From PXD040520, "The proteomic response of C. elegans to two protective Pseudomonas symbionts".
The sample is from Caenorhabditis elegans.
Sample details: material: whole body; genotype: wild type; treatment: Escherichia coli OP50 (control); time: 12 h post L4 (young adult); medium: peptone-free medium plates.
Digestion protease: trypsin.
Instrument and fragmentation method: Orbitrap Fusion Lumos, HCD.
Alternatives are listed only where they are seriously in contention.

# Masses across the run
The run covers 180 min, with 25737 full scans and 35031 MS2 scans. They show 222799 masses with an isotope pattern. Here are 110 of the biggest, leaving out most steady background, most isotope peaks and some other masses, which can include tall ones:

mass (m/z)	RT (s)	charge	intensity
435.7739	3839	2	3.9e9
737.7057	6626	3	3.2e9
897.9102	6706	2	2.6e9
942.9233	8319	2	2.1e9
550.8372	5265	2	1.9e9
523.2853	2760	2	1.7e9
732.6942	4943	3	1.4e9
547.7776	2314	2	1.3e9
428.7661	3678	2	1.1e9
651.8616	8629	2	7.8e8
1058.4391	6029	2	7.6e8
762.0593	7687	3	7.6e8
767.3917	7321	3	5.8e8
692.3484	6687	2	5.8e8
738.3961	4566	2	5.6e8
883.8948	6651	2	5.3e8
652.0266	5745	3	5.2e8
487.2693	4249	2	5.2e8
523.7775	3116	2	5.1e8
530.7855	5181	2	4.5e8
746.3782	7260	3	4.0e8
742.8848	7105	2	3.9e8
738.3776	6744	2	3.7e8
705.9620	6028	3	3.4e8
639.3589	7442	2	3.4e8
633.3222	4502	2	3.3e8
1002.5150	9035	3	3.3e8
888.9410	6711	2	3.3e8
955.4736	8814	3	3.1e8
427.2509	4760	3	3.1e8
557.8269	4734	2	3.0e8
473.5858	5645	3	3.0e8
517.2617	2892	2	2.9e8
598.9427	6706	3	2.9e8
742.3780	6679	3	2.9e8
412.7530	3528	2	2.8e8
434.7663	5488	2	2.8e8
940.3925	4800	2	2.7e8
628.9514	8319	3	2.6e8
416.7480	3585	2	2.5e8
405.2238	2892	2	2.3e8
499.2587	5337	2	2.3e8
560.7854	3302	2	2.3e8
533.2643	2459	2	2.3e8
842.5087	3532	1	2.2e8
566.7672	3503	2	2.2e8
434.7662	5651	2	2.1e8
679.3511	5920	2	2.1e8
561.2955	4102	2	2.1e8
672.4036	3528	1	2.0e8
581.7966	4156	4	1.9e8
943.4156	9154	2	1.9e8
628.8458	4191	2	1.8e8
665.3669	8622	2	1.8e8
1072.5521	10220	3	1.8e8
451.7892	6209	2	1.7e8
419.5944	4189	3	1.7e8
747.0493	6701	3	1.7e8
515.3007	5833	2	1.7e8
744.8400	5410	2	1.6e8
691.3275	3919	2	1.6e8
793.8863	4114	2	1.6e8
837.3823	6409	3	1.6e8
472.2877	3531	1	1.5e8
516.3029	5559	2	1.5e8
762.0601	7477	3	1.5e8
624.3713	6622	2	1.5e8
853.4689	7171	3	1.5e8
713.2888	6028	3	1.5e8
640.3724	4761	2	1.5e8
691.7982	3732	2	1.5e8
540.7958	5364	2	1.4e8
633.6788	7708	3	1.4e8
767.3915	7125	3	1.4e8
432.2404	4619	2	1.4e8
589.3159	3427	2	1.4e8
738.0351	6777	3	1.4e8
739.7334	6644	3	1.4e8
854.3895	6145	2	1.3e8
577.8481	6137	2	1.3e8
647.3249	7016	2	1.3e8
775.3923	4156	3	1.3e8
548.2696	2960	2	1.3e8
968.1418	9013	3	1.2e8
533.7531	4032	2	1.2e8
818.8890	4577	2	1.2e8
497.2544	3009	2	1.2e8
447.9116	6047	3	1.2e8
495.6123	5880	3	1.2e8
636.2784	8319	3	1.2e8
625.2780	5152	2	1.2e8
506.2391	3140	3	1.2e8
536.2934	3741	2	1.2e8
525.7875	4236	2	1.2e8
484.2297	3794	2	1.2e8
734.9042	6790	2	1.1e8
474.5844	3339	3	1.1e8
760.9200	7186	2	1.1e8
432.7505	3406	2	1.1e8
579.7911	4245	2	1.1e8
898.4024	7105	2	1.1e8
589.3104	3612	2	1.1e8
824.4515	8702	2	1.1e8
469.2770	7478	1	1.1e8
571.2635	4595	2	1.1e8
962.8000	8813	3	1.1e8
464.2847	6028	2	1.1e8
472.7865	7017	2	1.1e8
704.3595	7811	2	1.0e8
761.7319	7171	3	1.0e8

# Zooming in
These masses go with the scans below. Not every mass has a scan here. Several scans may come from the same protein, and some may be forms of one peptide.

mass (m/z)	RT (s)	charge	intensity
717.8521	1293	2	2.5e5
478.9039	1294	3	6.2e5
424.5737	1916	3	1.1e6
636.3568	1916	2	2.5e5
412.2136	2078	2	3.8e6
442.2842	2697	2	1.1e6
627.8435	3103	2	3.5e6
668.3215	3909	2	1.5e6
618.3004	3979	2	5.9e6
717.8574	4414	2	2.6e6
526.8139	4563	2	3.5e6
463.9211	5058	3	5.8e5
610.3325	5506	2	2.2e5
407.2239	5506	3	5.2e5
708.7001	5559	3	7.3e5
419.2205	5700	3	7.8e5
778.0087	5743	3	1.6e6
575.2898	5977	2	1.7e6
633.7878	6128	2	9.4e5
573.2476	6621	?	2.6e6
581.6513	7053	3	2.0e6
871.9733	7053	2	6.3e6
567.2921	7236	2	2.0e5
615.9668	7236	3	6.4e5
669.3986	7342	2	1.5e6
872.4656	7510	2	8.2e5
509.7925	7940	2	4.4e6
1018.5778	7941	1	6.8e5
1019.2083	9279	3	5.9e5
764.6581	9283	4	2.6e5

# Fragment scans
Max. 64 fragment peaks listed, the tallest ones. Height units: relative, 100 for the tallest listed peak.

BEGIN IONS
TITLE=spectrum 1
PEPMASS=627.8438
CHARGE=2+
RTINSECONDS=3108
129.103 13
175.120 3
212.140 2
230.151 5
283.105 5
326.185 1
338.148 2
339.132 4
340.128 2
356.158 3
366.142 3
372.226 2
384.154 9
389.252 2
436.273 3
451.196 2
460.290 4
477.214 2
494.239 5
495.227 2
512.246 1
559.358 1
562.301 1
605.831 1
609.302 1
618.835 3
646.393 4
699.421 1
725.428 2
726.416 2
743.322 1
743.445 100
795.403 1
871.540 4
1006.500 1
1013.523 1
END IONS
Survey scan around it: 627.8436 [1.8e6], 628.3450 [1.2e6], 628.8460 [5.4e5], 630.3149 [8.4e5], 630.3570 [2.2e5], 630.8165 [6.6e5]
Peptide candidates: {"(pyro)-QGNTKPSVATLR": "99%"}
From: Putative aminopeptidase W07G4.4 (lap-2, Q27245)
Peak labels:
743.445  y7
384.154  b4
230.151  internal TK
283.105  b3
494.239  b5-H2O
871.540  y8
646.393  y6
460.290  y4
175.120  y1
618.835  precursor-H2O++
436.273  y8++
366.142  b4-H2O
356.158  a4
725.428  y7-H2O
495.227  b5-NH3
212.140  internal TK-H2O
372.226  y7++
726.416  y7-NH3
389.252  y3
609.302  b6
559.358  y5
795.403  b8
512.246  b5

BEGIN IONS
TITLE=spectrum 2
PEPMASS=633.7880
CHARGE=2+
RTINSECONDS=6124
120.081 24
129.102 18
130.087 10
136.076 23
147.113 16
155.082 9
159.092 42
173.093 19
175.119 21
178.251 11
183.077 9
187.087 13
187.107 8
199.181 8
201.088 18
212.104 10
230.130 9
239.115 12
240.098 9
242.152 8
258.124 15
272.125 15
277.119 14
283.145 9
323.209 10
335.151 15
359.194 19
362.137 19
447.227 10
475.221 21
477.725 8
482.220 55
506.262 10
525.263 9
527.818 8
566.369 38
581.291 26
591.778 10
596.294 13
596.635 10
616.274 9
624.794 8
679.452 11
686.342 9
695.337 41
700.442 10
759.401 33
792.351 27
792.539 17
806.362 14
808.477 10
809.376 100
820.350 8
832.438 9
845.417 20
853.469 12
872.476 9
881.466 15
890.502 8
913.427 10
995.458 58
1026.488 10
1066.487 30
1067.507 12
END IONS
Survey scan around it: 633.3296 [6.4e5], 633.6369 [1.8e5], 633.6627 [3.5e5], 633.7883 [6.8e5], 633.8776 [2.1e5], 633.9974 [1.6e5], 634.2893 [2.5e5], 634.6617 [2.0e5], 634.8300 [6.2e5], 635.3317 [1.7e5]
Peptide candidates: {"EAAWNNVFC(cam)R": "99%"}
From: WD_REPEATS_REGION domain-containing protein (CELE_Y45F10D.7, O62477)
Peak labels:
809.376  y6
995.458  y7
482.220  y3
159.092  W immonium
695.337  y5
1066.487  y8
792.351  y6-NH3
581.291  y4
120.081  F immonium
175.119  y1
173.093  a2
201.088  b2
335.151  y2
258.124  internal AW
272.125  b3
183.077  b2-H2O
230.130  internal AW-CO

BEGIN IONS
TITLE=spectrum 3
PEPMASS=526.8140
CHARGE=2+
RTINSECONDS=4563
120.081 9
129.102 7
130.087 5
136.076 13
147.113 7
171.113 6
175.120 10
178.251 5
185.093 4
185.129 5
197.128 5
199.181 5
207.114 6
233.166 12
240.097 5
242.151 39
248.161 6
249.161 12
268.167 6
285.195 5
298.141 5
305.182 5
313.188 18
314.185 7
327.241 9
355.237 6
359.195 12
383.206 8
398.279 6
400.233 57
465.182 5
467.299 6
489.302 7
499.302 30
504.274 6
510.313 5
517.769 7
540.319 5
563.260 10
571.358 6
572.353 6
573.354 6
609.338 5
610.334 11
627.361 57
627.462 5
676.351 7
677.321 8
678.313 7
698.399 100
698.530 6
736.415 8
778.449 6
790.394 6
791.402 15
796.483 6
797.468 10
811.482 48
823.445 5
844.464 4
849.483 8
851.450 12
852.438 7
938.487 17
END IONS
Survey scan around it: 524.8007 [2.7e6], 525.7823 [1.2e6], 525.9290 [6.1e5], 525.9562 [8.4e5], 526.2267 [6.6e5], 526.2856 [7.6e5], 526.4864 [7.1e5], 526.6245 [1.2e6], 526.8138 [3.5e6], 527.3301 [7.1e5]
Peptide candidates: {"AALVAQNPLR": "80%"}
From: PH domain-containing protein (CELE_F22G12.5, A0A0K3AR51), if the peptide is right
Peak labels:
698.399  y6
627.361  y5
499.302  y4
610.334  y5-NH3
797.468  y7
175.120  y1
327.241  a4
314.185  y5++
355.237  b4

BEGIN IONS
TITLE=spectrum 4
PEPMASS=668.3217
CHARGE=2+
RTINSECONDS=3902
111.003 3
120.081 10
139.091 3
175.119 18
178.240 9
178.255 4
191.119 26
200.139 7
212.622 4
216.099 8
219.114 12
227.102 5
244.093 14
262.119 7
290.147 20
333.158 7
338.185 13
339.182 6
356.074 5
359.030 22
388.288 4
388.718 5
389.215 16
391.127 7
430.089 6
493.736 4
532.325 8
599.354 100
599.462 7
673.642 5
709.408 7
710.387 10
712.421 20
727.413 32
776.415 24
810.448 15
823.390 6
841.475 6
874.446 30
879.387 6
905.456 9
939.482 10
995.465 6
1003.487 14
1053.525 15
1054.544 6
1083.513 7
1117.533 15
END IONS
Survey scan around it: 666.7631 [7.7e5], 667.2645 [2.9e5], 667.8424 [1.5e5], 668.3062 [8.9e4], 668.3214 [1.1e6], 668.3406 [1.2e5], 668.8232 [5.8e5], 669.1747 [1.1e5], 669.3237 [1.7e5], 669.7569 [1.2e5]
Peptide candidates: {"TGGNTEPM(ox)PFIR": "90%"}
From: Branchpoint-bridging protein (sfa-1, G5EF97)
Peak labels:
776.415  y6
175.119  y1
120.081  F immonium
905.456  y7
532.325  y4
216.099  b3

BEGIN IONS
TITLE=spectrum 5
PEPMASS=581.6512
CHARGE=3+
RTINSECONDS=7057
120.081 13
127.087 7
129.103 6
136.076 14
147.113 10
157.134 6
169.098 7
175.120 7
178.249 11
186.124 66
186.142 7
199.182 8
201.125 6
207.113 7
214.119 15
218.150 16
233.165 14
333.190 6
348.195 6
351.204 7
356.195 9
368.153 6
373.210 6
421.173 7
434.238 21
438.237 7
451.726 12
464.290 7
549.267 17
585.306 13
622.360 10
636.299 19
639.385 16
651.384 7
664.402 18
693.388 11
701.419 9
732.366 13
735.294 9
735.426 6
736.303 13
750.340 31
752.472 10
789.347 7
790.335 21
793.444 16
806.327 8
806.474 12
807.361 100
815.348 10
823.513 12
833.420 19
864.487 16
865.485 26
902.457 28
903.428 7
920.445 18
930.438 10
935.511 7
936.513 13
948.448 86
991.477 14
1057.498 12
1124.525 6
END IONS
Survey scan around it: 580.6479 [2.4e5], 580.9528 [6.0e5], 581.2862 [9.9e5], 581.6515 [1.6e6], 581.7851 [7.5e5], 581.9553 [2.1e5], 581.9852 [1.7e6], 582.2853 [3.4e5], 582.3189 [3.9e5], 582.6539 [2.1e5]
Peptide candidates: {"LNQLGLLAIGNSDTSAR": "99%"}
From: Putative aminopeptidase W07G4.4 (lap-2, Q27245)
Peak labels:
807.361  y8
750.340  y7
790.335  y8-NH3
434.238  y4
636.299  y6
920.445  y9
549.267  y5
639.385  b6
991.477  y10
823.513  b8
451.726  y9-H2O++
806.474  b8-NH3
622.360  b6-NH3
752.472  b7
356.195  b3
175.120  y1
903.428  y9-NH3
789.347  y8-H2O
333.190  y3
Probable co-eluting peptide: YAGEDAAGAAAESLFVAK (3+), giving y1 147.113, y2 218.150, b4 421.173, y4 464.290, y6 664.402, b8 735.294, y8 864.487

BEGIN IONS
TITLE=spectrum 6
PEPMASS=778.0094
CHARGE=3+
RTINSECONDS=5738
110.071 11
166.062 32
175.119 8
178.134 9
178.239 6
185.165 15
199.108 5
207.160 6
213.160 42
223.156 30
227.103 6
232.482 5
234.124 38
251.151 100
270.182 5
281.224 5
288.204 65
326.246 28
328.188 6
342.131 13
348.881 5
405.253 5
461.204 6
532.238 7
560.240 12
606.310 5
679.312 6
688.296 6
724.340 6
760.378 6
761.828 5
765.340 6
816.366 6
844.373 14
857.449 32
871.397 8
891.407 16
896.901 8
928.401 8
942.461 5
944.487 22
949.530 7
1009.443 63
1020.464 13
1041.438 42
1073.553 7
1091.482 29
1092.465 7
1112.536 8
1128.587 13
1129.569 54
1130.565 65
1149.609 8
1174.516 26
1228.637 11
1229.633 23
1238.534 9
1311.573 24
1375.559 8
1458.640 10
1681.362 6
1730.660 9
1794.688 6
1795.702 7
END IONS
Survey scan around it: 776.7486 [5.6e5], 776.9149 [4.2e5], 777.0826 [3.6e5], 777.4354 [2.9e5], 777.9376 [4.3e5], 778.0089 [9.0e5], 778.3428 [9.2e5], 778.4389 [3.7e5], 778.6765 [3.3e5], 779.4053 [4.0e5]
Peptide candidates: {"LHPEDFAFHM(ox)AEC(cam)EQADLR": "99%"}
From: Putative aminopeptidase W07G4.4 (lap-2, Q27245)
Peak labels:
251.151  b2
288.204  y2
1009.443  y17-CH4SO++
1041.438  y17++
223.156  a2
1091.482  y9
1174.516  y10-CH4SO
1311.573  y11-CH4SO
891.407  y7
342.131  internal PED
560.240  internal PEDFA
110.071  H immonium
1458.640  y12-CH4SO
1730.660  b14
1238.534  y10
1375.559  y11
928.401  y15++
175.119  y1
688.296  y11++
761.828  y12++

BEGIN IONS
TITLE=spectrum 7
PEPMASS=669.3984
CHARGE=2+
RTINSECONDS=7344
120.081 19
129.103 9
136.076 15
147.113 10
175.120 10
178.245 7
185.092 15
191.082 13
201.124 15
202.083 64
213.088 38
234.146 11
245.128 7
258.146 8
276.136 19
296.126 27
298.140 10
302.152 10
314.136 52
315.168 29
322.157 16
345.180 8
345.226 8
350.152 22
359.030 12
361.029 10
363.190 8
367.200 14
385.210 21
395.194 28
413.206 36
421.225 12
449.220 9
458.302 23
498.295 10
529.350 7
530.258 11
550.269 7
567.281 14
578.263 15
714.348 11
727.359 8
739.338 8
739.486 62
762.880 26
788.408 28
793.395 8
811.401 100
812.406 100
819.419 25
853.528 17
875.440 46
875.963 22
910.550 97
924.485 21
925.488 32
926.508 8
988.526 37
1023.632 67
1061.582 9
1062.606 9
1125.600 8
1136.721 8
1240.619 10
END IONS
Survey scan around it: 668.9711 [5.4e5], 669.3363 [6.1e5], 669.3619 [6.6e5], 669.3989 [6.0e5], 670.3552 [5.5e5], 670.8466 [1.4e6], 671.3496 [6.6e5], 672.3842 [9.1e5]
Peptide candidates: {"SNIIGNPLAIVAR": "99%"}
From: Hemicentin (him-4, G5EG33)
Peak labels:
910.550  y9
1023.632  y10
202.083  b2
739.486  y7
315.168  b3
853.528  y8
175.120  y1
298.140  b3-NH3
1136.721  y11
345.226  y3
529.350  y5

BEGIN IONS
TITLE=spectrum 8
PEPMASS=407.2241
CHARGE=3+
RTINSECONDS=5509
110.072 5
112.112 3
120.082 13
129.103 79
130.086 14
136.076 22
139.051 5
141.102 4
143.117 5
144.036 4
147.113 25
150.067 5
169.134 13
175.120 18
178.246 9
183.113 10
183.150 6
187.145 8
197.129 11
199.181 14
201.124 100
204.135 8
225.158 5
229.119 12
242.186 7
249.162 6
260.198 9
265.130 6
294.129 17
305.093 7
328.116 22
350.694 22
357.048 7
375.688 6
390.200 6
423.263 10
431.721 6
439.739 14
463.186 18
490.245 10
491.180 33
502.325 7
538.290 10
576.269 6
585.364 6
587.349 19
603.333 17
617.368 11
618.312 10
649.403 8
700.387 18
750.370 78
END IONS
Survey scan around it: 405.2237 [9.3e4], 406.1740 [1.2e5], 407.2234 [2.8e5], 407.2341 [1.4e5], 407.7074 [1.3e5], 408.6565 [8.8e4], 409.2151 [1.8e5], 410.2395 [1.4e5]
Peptide candidates: {"DLIKPDDYIK": "99%"}
From: Hemicentin (him-4, G5EG33)
Peak labels:
201.124  a2
129.103  y1-H2O
750.370  y6
491.180  internal PDDY
147.113  y1
136.076  Y immonium
328.116  internal PDD
439.739  y7++
130.086  y1-NH3
229.119  b2
423.263  y3
538.290  y4
260.198  y2
242.186  y2-H2O
375.688  y6++
390.200  b7-H2O++

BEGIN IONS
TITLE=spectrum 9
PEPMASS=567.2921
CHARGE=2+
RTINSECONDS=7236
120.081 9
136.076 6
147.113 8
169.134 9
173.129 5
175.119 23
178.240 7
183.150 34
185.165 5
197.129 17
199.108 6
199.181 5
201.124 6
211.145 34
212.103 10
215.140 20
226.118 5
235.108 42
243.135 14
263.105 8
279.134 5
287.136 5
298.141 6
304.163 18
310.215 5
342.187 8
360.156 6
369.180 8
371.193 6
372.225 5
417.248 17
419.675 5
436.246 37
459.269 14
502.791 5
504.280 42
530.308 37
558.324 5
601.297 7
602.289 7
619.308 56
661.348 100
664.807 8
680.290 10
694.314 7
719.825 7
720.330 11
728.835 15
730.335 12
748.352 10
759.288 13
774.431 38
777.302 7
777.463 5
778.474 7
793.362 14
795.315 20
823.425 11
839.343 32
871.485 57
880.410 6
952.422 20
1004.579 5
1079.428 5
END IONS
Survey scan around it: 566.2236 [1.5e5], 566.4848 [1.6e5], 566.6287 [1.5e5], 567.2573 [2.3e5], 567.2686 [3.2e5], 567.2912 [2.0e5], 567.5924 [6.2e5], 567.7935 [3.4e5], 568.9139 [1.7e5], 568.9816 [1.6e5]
Peptide candidates: {"DFPLMAAVNR": "99%"}
From: Putative aminopeptidase W07G4.4 (lap-2, Q27245)
Peak labels:
661.348  y6
871.485  y8
235.108  a2
774.431  y7
530.308  y5
436.246  y8++
175.119  y1
459.269  y4
120.081  F immonium
342.187  internal PLM
263.105  b2
360.156  b3

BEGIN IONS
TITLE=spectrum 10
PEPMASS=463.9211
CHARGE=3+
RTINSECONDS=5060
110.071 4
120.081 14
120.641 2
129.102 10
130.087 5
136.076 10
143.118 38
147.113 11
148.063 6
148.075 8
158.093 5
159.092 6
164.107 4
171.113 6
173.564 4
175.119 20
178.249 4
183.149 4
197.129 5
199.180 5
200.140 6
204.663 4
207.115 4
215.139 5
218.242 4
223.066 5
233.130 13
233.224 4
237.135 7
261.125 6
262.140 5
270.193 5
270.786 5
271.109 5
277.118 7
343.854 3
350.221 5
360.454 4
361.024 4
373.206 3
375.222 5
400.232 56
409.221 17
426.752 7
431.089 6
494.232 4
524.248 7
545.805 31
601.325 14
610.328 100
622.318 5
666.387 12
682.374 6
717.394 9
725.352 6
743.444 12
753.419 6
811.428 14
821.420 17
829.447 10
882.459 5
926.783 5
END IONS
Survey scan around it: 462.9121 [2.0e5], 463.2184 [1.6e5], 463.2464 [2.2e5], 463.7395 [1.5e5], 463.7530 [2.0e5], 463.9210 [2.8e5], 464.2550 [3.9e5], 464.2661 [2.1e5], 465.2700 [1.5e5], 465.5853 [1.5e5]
Peptide candidates: {"GIEIRPSIDAYR": "99%"}
From: DZF domain-containing protein (CELE_R11H6.5, O62349)
Peak labels:
610.328  y10++
143.118  a2
545.805  y9++
175.119  y1
409.221  y3
821.420  y7
601.325  y10-H2O++
136.076  Y immonium
524.248  y4
171.113  b2
158.093  y1-NH3
270.193  internal IR

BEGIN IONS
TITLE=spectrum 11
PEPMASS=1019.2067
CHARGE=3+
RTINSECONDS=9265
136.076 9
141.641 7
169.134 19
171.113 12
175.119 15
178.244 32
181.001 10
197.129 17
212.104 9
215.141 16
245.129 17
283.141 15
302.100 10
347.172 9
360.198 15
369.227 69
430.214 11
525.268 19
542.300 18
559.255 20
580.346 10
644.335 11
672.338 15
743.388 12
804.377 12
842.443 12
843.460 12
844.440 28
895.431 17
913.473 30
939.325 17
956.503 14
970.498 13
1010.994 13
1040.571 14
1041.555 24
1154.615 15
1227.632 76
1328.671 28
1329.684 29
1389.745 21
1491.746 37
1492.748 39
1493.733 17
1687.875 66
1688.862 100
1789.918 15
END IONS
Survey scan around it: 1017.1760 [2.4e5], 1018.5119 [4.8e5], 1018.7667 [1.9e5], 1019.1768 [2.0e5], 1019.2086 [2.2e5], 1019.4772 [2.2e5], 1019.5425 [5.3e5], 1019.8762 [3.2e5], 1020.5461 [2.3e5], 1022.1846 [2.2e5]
Peptide candidates: {"FPNAELVAALGALTPVYTPLNVREEENK": "90%"}
From: Putative aminopeptidase W07G4.4 (lap-2, Q27245)
Peak labels:
1227.632  y10
1687.875  y14
1492.748  y12 isotope
1491.746  y12
913.473  b9
1329.684  y11 isotope
1328.671  y11
844.440  y14++
1389.745  b26-NH3++
559.255  b5
525.268  internal PNAEL
245.129  b2
672.338  b6
283.141  internal PNA
1154.615  b12
842.443  b8
804.377  y6
430.214  b4
136.076  Y immonium

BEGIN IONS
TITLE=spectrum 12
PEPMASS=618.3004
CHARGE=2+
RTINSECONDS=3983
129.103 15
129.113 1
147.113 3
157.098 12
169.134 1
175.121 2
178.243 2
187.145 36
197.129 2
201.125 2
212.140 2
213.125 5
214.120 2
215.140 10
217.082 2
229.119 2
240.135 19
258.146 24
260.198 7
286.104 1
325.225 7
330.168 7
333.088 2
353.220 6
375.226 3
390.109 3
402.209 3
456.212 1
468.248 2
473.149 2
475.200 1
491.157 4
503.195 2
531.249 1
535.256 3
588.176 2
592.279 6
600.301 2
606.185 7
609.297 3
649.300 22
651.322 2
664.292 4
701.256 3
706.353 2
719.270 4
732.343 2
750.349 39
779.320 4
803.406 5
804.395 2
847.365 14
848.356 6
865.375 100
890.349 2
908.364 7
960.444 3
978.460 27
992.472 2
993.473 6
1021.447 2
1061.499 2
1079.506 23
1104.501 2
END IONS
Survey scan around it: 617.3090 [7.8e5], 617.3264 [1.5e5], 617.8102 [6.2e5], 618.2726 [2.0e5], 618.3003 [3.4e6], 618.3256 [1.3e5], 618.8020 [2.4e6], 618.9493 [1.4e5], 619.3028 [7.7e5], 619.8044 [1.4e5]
Peptide candidates: {"GVTIDTGGC(cam)DLK": "99%"}
From: Putative aminopeptidase W07G4.4 (lap-2, Q27245)
Peak labels:
865.375  y8
750.349  y7
187.145  internal TI-CO
978.460  y9
258.146  b3
1079.506  y10
649.300  y6
240.135  b3-H2O
129.103  a2
847.365  y8-H2O
157.098  b2
215.140  internal TI
260.198  y2
330.168  internal TID
353.220  b4-H2O
592.279  y5
848.356  y8-NH3
535.256  y4
960.444  y9-H2O
609.297  precursor-H2O++
147.113  y1
390.109  internal GGC(cam)D
375.226  y3
1061.499  y10-H2O
732.343  y7-H2O
201.125  internal VT
229.119  internal ID
333.088  internal GC(cam)D
468.248  b5-H2O
217.082  internal DT
197.129  internal TI-H2O
531.249  y10-H2O++

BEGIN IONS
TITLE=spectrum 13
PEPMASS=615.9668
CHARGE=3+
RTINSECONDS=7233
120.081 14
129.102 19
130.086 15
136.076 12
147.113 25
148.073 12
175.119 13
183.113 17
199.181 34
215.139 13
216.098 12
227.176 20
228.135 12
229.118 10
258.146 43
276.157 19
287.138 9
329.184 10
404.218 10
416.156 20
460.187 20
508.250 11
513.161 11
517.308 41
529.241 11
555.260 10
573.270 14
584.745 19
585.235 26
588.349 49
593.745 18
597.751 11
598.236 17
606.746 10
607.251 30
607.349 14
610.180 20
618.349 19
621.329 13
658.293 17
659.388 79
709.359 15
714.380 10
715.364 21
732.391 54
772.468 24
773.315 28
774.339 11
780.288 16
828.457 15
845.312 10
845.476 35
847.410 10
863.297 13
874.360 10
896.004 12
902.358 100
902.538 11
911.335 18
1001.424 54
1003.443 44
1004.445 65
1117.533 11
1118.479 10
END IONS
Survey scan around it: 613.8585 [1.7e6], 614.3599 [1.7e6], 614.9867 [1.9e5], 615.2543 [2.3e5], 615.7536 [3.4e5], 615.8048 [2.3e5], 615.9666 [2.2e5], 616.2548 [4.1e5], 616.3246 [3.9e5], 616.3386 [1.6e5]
Peptide candidates: {"DYHLEDEVLNTIQEK": "99%"}
From: Hemicentin (him-4, G5EG33)
Peak labels:
902.358  b7
1001.424  b8
732.391  y6
258.146  y2-H2O
845.476  y7
773.315  b6
147.113  y1
715.364  y6-NH3
416.156  b3
618.349  y5
276.157  y2
129.102  y1-H2O
658.293  b5
828.457  y7-NH3
130.086  y1-NH3
136.076  Y immonium
529.241  b4
714.380  y6-H2O
874.360  a7
404.218  y3
329.184  internal LNT

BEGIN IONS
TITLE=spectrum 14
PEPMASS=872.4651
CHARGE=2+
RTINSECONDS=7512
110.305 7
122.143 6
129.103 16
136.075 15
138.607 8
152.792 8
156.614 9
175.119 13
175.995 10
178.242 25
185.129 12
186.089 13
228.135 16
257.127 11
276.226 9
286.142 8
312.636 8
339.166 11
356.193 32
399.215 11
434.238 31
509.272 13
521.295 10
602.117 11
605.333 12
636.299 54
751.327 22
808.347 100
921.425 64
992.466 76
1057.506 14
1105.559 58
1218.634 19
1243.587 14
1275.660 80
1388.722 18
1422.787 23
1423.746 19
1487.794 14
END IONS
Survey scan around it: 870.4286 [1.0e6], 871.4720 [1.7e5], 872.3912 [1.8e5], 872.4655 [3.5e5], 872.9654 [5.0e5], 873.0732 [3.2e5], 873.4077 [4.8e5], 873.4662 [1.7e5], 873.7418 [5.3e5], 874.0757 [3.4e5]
Relative to scan 5, the neutral mass is about 0.98 Da heavier. Recurring here: that scan's b3, y1, y4 and y6. Shifted by that mass: that scan's y7 to 751.327, y8 to 808.347, y9 to 921.425, y10 to 992.466.
Peptide candidates: {"LNQLGLLAIGN(deam)SDTSAR": "99%"}
From: Putative aminopeptidase W07G4.4 (lap-2, Q27245)
Peak labels:
808.347  y8
1275.660  y13
992.466  y10
921.425  y9
1105.559  y11
636.299  y6
356.193  b3
434.238  y4
751.327  y7
1218.634  y12
1388.722  y14
228.135  b2
509.272  b5-NH3
175.119  y1
185.129  internal LA
339.166  b3-NH3
286.142  internal IGN(deam)

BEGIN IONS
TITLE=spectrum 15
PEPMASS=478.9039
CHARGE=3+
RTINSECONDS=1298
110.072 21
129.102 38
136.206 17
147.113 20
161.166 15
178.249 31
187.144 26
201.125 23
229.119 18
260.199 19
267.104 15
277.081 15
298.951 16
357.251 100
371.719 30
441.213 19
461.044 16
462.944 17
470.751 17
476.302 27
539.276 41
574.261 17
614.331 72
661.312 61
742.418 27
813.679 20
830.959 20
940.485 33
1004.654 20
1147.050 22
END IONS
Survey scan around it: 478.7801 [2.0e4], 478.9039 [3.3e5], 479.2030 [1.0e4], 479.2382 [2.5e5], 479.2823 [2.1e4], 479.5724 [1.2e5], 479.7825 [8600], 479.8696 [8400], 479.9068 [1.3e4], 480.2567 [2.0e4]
Peptide candidates: {"IDEHGTNSSHPLK": "99%"}
From: Putative aminopeptidase W07G4.4 (lap-2, Q27245)
Peak labels:
357.251  y3
661.312  y12++
539.276  y10++
129.102  y1-H2O
940.485  y9
476.302  y4-H2O
201.125  a2
110.072  H immonium
147.113  y1
260.199  y2
441.213  y12+++
229.119  b2
470.751  y9++

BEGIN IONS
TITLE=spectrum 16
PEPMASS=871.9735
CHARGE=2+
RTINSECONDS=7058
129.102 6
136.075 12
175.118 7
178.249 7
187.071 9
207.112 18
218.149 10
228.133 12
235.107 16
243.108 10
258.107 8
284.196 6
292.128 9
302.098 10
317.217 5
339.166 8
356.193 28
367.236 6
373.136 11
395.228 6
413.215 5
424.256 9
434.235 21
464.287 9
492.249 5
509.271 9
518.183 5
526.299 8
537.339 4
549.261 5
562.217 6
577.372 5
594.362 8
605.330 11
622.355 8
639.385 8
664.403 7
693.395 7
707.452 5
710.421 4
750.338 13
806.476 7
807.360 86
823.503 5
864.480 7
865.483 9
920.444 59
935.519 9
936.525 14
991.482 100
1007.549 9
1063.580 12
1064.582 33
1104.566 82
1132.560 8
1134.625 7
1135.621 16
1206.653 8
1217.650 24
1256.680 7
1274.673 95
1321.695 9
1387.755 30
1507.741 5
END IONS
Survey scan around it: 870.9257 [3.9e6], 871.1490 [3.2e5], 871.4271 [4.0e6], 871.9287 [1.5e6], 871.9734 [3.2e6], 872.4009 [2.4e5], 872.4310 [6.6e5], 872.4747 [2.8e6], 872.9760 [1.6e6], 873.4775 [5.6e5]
Same neutral mass as scan 5, at another charge and at about the same time. Recurring here: that scan's b8, y1, y4, y5, y7, y8, y9 and y10.
Peptide candidates: {"LNQLGLLAIGNSDTSAR": "99%"}
From: Putative aminopeptidase W07G4.4 (lap-2, Q27245)
Peak labels:
991.482  y10
1274.673  y13
807.360  y8
1104.566  y11
920.444  y9
1387.755  y14
356.193  b3
1217.650  y12
434.235  y4
750.338  y7
228.133  b2
243.108  internal NQ
509.271  b5-NH3
622.355  b6-NH3
339.166  b3-NH3
526.299  b5
639.385  b6
806.476  b8-NH3
175.118  y1
284.196  internal LGL
549.261  y5
823.503  b8
413.215  internal NQLG
Probable co-eluting peptide: YAGEDAAGAAAESLFVAK (2+), giving y2 218.149, b2 235.107, b3 292.128, y3 317.217, y4 464.287, y5 577.372, y6 664.403, y8 864.480, y9 935.519, y11 1063.580

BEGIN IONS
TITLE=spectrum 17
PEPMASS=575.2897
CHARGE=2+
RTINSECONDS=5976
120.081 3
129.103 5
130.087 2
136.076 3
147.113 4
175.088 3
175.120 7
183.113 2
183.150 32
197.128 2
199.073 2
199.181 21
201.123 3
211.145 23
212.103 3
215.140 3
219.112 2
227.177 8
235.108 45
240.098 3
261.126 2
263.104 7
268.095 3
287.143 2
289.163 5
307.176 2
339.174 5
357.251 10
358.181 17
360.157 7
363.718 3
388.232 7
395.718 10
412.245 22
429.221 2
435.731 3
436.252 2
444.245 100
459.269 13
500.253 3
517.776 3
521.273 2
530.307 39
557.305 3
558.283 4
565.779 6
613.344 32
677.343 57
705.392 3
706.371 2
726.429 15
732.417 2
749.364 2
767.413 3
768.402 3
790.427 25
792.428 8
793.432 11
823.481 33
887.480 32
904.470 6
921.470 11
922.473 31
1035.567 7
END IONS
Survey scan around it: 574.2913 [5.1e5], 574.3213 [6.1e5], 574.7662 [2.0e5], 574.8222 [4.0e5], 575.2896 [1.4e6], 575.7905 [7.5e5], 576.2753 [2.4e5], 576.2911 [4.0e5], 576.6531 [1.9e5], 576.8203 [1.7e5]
Against scan 9, the neutral mass is about 16.00 Da heavier. The peaks in common include scan 9's b2, b3, y1, y4 and y5. Moved by the same mass, divided by the ion's charge: scan 9's y6 to 677.343, y7 to 790.427, y8 to 887.480, y8++ to 444.245.
Peptide candidates: {"DFPLM(ox)AAVNR": "99%"}
From: Putative aminopeptidase W07G4.4 (lap-2, Q27245)
Peak labels:
444.245  y8++
677.343  y6
235.108  a2
530.307  y5
823.481  y8-CH4SO
887.480  y8
183.150  internal PL-CO
613.344  y6-CH4SO
790.427  y7
211.145  internal PL
412.245  y8-CH4SO++
358.181  internal PLM(ox)
726.429  y7-CH4SO
459.269  y4
395.718  y7++
263.104  b2
360.157  b3
175.120  y1
388.232  y3
289.163  y2
339.174  y6++
363.718  y7-CH4SO++
120.081  F immonium
435.731  y8-NH3++
517.776  y9++
500.253  internal PLM(ox)AA
429.221  internal PLM(ox)A
307.176  y6-CH4SO++
261.126  internal LM(ox)
Probable co-eluting peptide: LLESNFSPLK (2+), giving y1 147.113, b2 227.177, y3 357.251, y6 705.392, y7 792.428, y8 921.470

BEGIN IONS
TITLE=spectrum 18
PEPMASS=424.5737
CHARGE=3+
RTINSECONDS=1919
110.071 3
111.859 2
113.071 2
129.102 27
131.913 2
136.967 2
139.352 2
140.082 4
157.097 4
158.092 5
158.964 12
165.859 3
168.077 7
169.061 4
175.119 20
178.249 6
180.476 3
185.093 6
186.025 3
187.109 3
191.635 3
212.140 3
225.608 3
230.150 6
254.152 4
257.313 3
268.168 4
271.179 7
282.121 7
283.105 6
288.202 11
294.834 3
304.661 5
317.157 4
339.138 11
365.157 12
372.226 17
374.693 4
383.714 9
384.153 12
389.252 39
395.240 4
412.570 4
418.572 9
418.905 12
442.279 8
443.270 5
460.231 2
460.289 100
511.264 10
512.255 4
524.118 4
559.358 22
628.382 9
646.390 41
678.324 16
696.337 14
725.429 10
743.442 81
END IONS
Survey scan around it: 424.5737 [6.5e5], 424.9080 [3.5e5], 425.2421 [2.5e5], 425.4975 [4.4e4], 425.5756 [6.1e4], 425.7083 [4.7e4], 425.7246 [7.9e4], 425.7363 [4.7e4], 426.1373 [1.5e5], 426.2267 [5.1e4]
Against scan 1, the neutral mass is about 17.03 Da heavier. Recurring here: scan 1's y1, y3, y4, y5, y6, y7 and y7++.
Peptide candidates: {"QGNTKPSVATLR": "99%"}
From: Putative aminopeptidase W07G4.4 (lap-2, Q27245)
Peak labels:
460.289  y4
743.442  y7
646.390  y6
389.252  y3
559.358  y5
175.119  y1
372.226  y7++
696.337  b7-NH3
384.153  b4-NH3
418.905  precursor-H2O+++ isotope
288.202  y2
511.264  b5-H2O
725.429  y7-H2O
628.382  y6-H2O
418.572  precursor-H2O+++
442.279  y4-H2O
168.077  b2-H2O
271.179  y2-NH3
282.121  b3-H2O
283.105  b3-NH3
230.150  internal TK
185.093  internal PS
304.661  b6-H2O++
158.092  a2
169.061  b2-NH3
157.097  internal PS-CO
212.140  internal TK-H2O
187.109  internal SV

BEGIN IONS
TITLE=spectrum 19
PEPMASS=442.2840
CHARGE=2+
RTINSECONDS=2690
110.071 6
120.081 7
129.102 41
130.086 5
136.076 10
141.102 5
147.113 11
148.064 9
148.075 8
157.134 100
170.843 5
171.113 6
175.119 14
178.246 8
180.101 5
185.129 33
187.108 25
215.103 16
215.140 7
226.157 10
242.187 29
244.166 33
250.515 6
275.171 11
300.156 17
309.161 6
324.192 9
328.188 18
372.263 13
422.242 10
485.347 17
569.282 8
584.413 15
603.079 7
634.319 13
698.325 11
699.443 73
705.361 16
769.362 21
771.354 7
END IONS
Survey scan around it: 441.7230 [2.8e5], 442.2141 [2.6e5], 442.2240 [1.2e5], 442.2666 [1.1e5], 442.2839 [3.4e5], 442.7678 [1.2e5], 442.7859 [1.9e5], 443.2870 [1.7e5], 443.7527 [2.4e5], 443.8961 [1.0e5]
Peptide candidates: {"AIDVLKPK": "99%"}
From: Putative aminopeptidase W07G4.4 (lap-2, Q27245)
Peak labels:
157.134  a2
699.443  y6
129.102  y1-H2O
244.166  y2
185.129  b2
242.187  internal LK
187.108  internal DV-CO
328.188  internal IDV
485.347  y4
300.156  b3
215.103  internal DV
584.413  y5
372.263  y3
147.113  y1
226.157  y2-H2O
130.086  y1-NH3

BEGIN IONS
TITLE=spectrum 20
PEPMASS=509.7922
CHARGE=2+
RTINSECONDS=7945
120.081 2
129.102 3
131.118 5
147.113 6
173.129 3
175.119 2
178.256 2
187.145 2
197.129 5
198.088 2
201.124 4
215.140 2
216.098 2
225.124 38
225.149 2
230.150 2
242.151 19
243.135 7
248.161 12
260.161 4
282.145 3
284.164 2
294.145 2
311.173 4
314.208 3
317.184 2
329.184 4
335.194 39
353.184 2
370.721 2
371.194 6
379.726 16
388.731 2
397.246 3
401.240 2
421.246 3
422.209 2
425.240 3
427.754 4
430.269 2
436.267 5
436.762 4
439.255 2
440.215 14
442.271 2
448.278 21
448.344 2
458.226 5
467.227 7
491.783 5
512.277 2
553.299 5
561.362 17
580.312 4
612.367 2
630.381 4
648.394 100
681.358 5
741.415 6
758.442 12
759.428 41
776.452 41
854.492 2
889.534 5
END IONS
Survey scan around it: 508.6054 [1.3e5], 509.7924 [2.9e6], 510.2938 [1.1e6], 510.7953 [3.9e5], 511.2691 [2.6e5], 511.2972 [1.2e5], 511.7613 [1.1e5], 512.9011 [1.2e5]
Peptide candidates: {"(ac)-SLQSLLSTK": "99%"}
From: Putative aminopeptidase W07G4.4 (lap-2, Q27245)
Peak labels:
648.394  y6
759.428  y7-NH3
776.452  y7
335.194  y3
225.124  b2-H2O
448.278  y4
242.151  internal LQ
561.362  y5
379.726  y7-H2O++
440.215  b4-H2O
758.442  y7-H2O
248.161  y2
243.135  b2
147.113  y1
371.194  b3
553.299  b5-H2O
458.226  b4
889.534  y8
436.267  y8-H2O++
630.381  y6-H2O
201.124  internal SL
329.184  internal LQS
436.762  y8-NH3++
311.173  internal LQS-H2O
314.208  internal SLL
173.129  internal SL-CO
129.102  y1-H2O
401.240  internal SLLS
215.140  a2
216.098  internal QS
353.184  b3-H2O
198.088  internal QS-H2O
442.271  internal LQSL
230.150  y2-H2O
317.184  y3-H2O
430.269  y4-H2O
388.731  y7++

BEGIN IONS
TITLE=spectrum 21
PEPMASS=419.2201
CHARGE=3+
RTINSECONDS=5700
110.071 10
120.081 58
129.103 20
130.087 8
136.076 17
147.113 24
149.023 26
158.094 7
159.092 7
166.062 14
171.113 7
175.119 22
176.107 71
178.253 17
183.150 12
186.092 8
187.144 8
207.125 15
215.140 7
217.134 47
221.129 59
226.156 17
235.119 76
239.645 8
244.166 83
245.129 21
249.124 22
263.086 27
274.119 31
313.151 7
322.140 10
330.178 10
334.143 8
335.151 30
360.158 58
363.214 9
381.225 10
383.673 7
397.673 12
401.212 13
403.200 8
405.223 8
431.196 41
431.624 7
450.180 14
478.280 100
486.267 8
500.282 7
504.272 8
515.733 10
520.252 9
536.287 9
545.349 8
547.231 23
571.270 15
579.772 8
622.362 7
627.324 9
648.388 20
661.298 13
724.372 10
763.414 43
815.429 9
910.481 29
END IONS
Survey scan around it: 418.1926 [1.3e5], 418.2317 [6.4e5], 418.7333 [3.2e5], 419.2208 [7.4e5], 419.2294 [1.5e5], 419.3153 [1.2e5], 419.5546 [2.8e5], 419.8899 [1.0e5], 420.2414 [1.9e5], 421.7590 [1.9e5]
Peptide candidates: {"FTPFDAVPHPK": "99%"}
From: Serine/threonine-protein phosphatase 5 (pph-5, Q9NES8)
Peak labels:
478.280  y4
244.166  y2
221.129  a2
360.158  internal PFD
120.081  F immonium
763.414  y7
431.196  internal PFDA
910.481  y8
147.113  y1
249.124  b2
648.388  y6
129.103  y1-H2O
226.156  y2-H2O
661.298  b6-H2O
110.071  H immonium
381.225  y3
363.214  y3-H2O
504.272  y9++
130.087  y1-NH3
239.645  y4++
405.223  internal AVPH
334.143  internal FDA

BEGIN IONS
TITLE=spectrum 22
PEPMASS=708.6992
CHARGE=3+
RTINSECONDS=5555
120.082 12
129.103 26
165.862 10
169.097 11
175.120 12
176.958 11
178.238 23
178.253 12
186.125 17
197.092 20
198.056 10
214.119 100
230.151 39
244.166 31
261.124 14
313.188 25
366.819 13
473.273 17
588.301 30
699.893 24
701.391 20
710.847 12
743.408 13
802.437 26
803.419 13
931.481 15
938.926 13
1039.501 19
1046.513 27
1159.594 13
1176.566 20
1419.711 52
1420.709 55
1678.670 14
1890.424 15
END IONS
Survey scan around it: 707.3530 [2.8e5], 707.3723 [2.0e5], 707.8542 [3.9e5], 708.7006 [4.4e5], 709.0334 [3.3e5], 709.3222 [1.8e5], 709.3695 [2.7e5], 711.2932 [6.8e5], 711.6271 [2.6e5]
Peptide candidates: {"VNVYTKPYIDETIDQTPK": "99%"}
From: Hemicentin (him-4, G5EG33)
Peak labels:
214.119  b2
1420.709  y12 isotope
1419.711  y12
230.151  internal TK
244.166  y2
588.301  y5
1046.513  y9
802.437  b7
129.103  y1-H2O
313.188  b3
197.092  b2-NH3
701.391  y6
473.273  y4
186.125  a2
931.481  y8
261.124  internal PY
1159.594  y10

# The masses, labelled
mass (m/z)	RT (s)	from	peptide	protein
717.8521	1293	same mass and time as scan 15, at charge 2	IDEHGTNSSHPLK	lap-2
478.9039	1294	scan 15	IDEHGTNSSHPLK	lap-2
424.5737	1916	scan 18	QGNTKPSVATLR	lap-2
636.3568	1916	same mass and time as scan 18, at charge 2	QGNTKPSVATLR	lap-2
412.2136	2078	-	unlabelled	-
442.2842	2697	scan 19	AIDVLKPK	lap-2
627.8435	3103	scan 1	(pyro)-QGNTKPSVATLR	lap-2
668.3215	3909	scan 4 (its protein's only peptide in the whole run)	TGGNTEPM(ox)PFIR	sfa-1 (rests on one peptide)
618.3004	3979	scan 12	GVTIDTGGC(cam)DLK	lap-2
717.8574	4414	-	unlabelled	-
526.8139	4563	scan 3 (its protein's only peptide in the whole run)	AALVAQNPLR (uncertain)	PH domain-containing protein (A0A0K3AR51), if the peptide is right (rests on one peptide)
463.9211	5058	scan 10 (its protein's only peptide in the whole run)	GIEIRPSIDAYR	DZF domain-containing protein (O62349) (rests on one peptide)
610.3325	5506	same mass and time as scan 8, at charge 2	DLIKPDDYIK	him-4
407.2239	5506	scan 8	DLIKPDDYIK	him-4
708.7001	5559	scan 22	VNVYTKPYIDETIDQTPK	him-4
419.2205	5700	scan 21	FTPFDAVPHPK	pph-5
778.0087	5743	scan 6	LHPEDFAFHM(ox)AEC(cam)EQADLR	lap-2
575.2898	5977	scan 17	DFPLM(ox)AAVNR	lap-2
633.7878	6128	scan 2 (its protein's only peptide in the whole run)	EAAWNNVFC(cam)R	WD_REPEATS_REGION domain-containing protein (O62477) (rests on one peptide)
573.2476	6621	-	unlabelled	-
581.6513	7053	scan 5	LNQLGLLAIGNSDTSAR	lap-2
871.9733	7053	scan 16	LNQLGLLAIGNSDTSAR	lap-2
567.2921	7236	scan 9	DFPLMAAVNR	lap-2
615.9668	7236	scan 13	DYHLEDEVLNTIQEK	him-4
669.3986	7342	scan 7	SNIIGNPLAIVAR	him-4
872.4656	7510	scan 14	LNQLGLLAIGN(deam)SDTSAR	lap-2
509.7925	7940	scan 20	(ac)-SLQSLLSTK	lap-2
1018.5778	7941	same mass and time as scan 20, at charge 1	(ac)-SLQSLLSTK	lap-2
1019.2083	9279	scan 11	FPNAELVAALGALTPVYTPLNVREEENK	lap-2
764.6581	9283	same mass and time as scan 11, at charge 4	FPNAELVAALGALTPVYTPLNVREEENK	lap-2

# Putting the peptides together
- Scans 1, 5, 6, 9, 11, 12, 14, 15, 16, 17, 18, 19 and 20: 9 peptides of Putative aminopeptidase W07G4.4 (lap-2, Q27245). These scans cover residues 2-10, 126-153, 156-172, 230-239, 272-283, 307-314, 431-461 and 476-488 of its 522 residues.
- Scans 7, 8, 13 and 22: 4 peptides of Hemicentin (him-4, G5EG33). These scans cover residues 144-158, 742-751, 3384-3401 and 3578-3590 of its 5198 residues.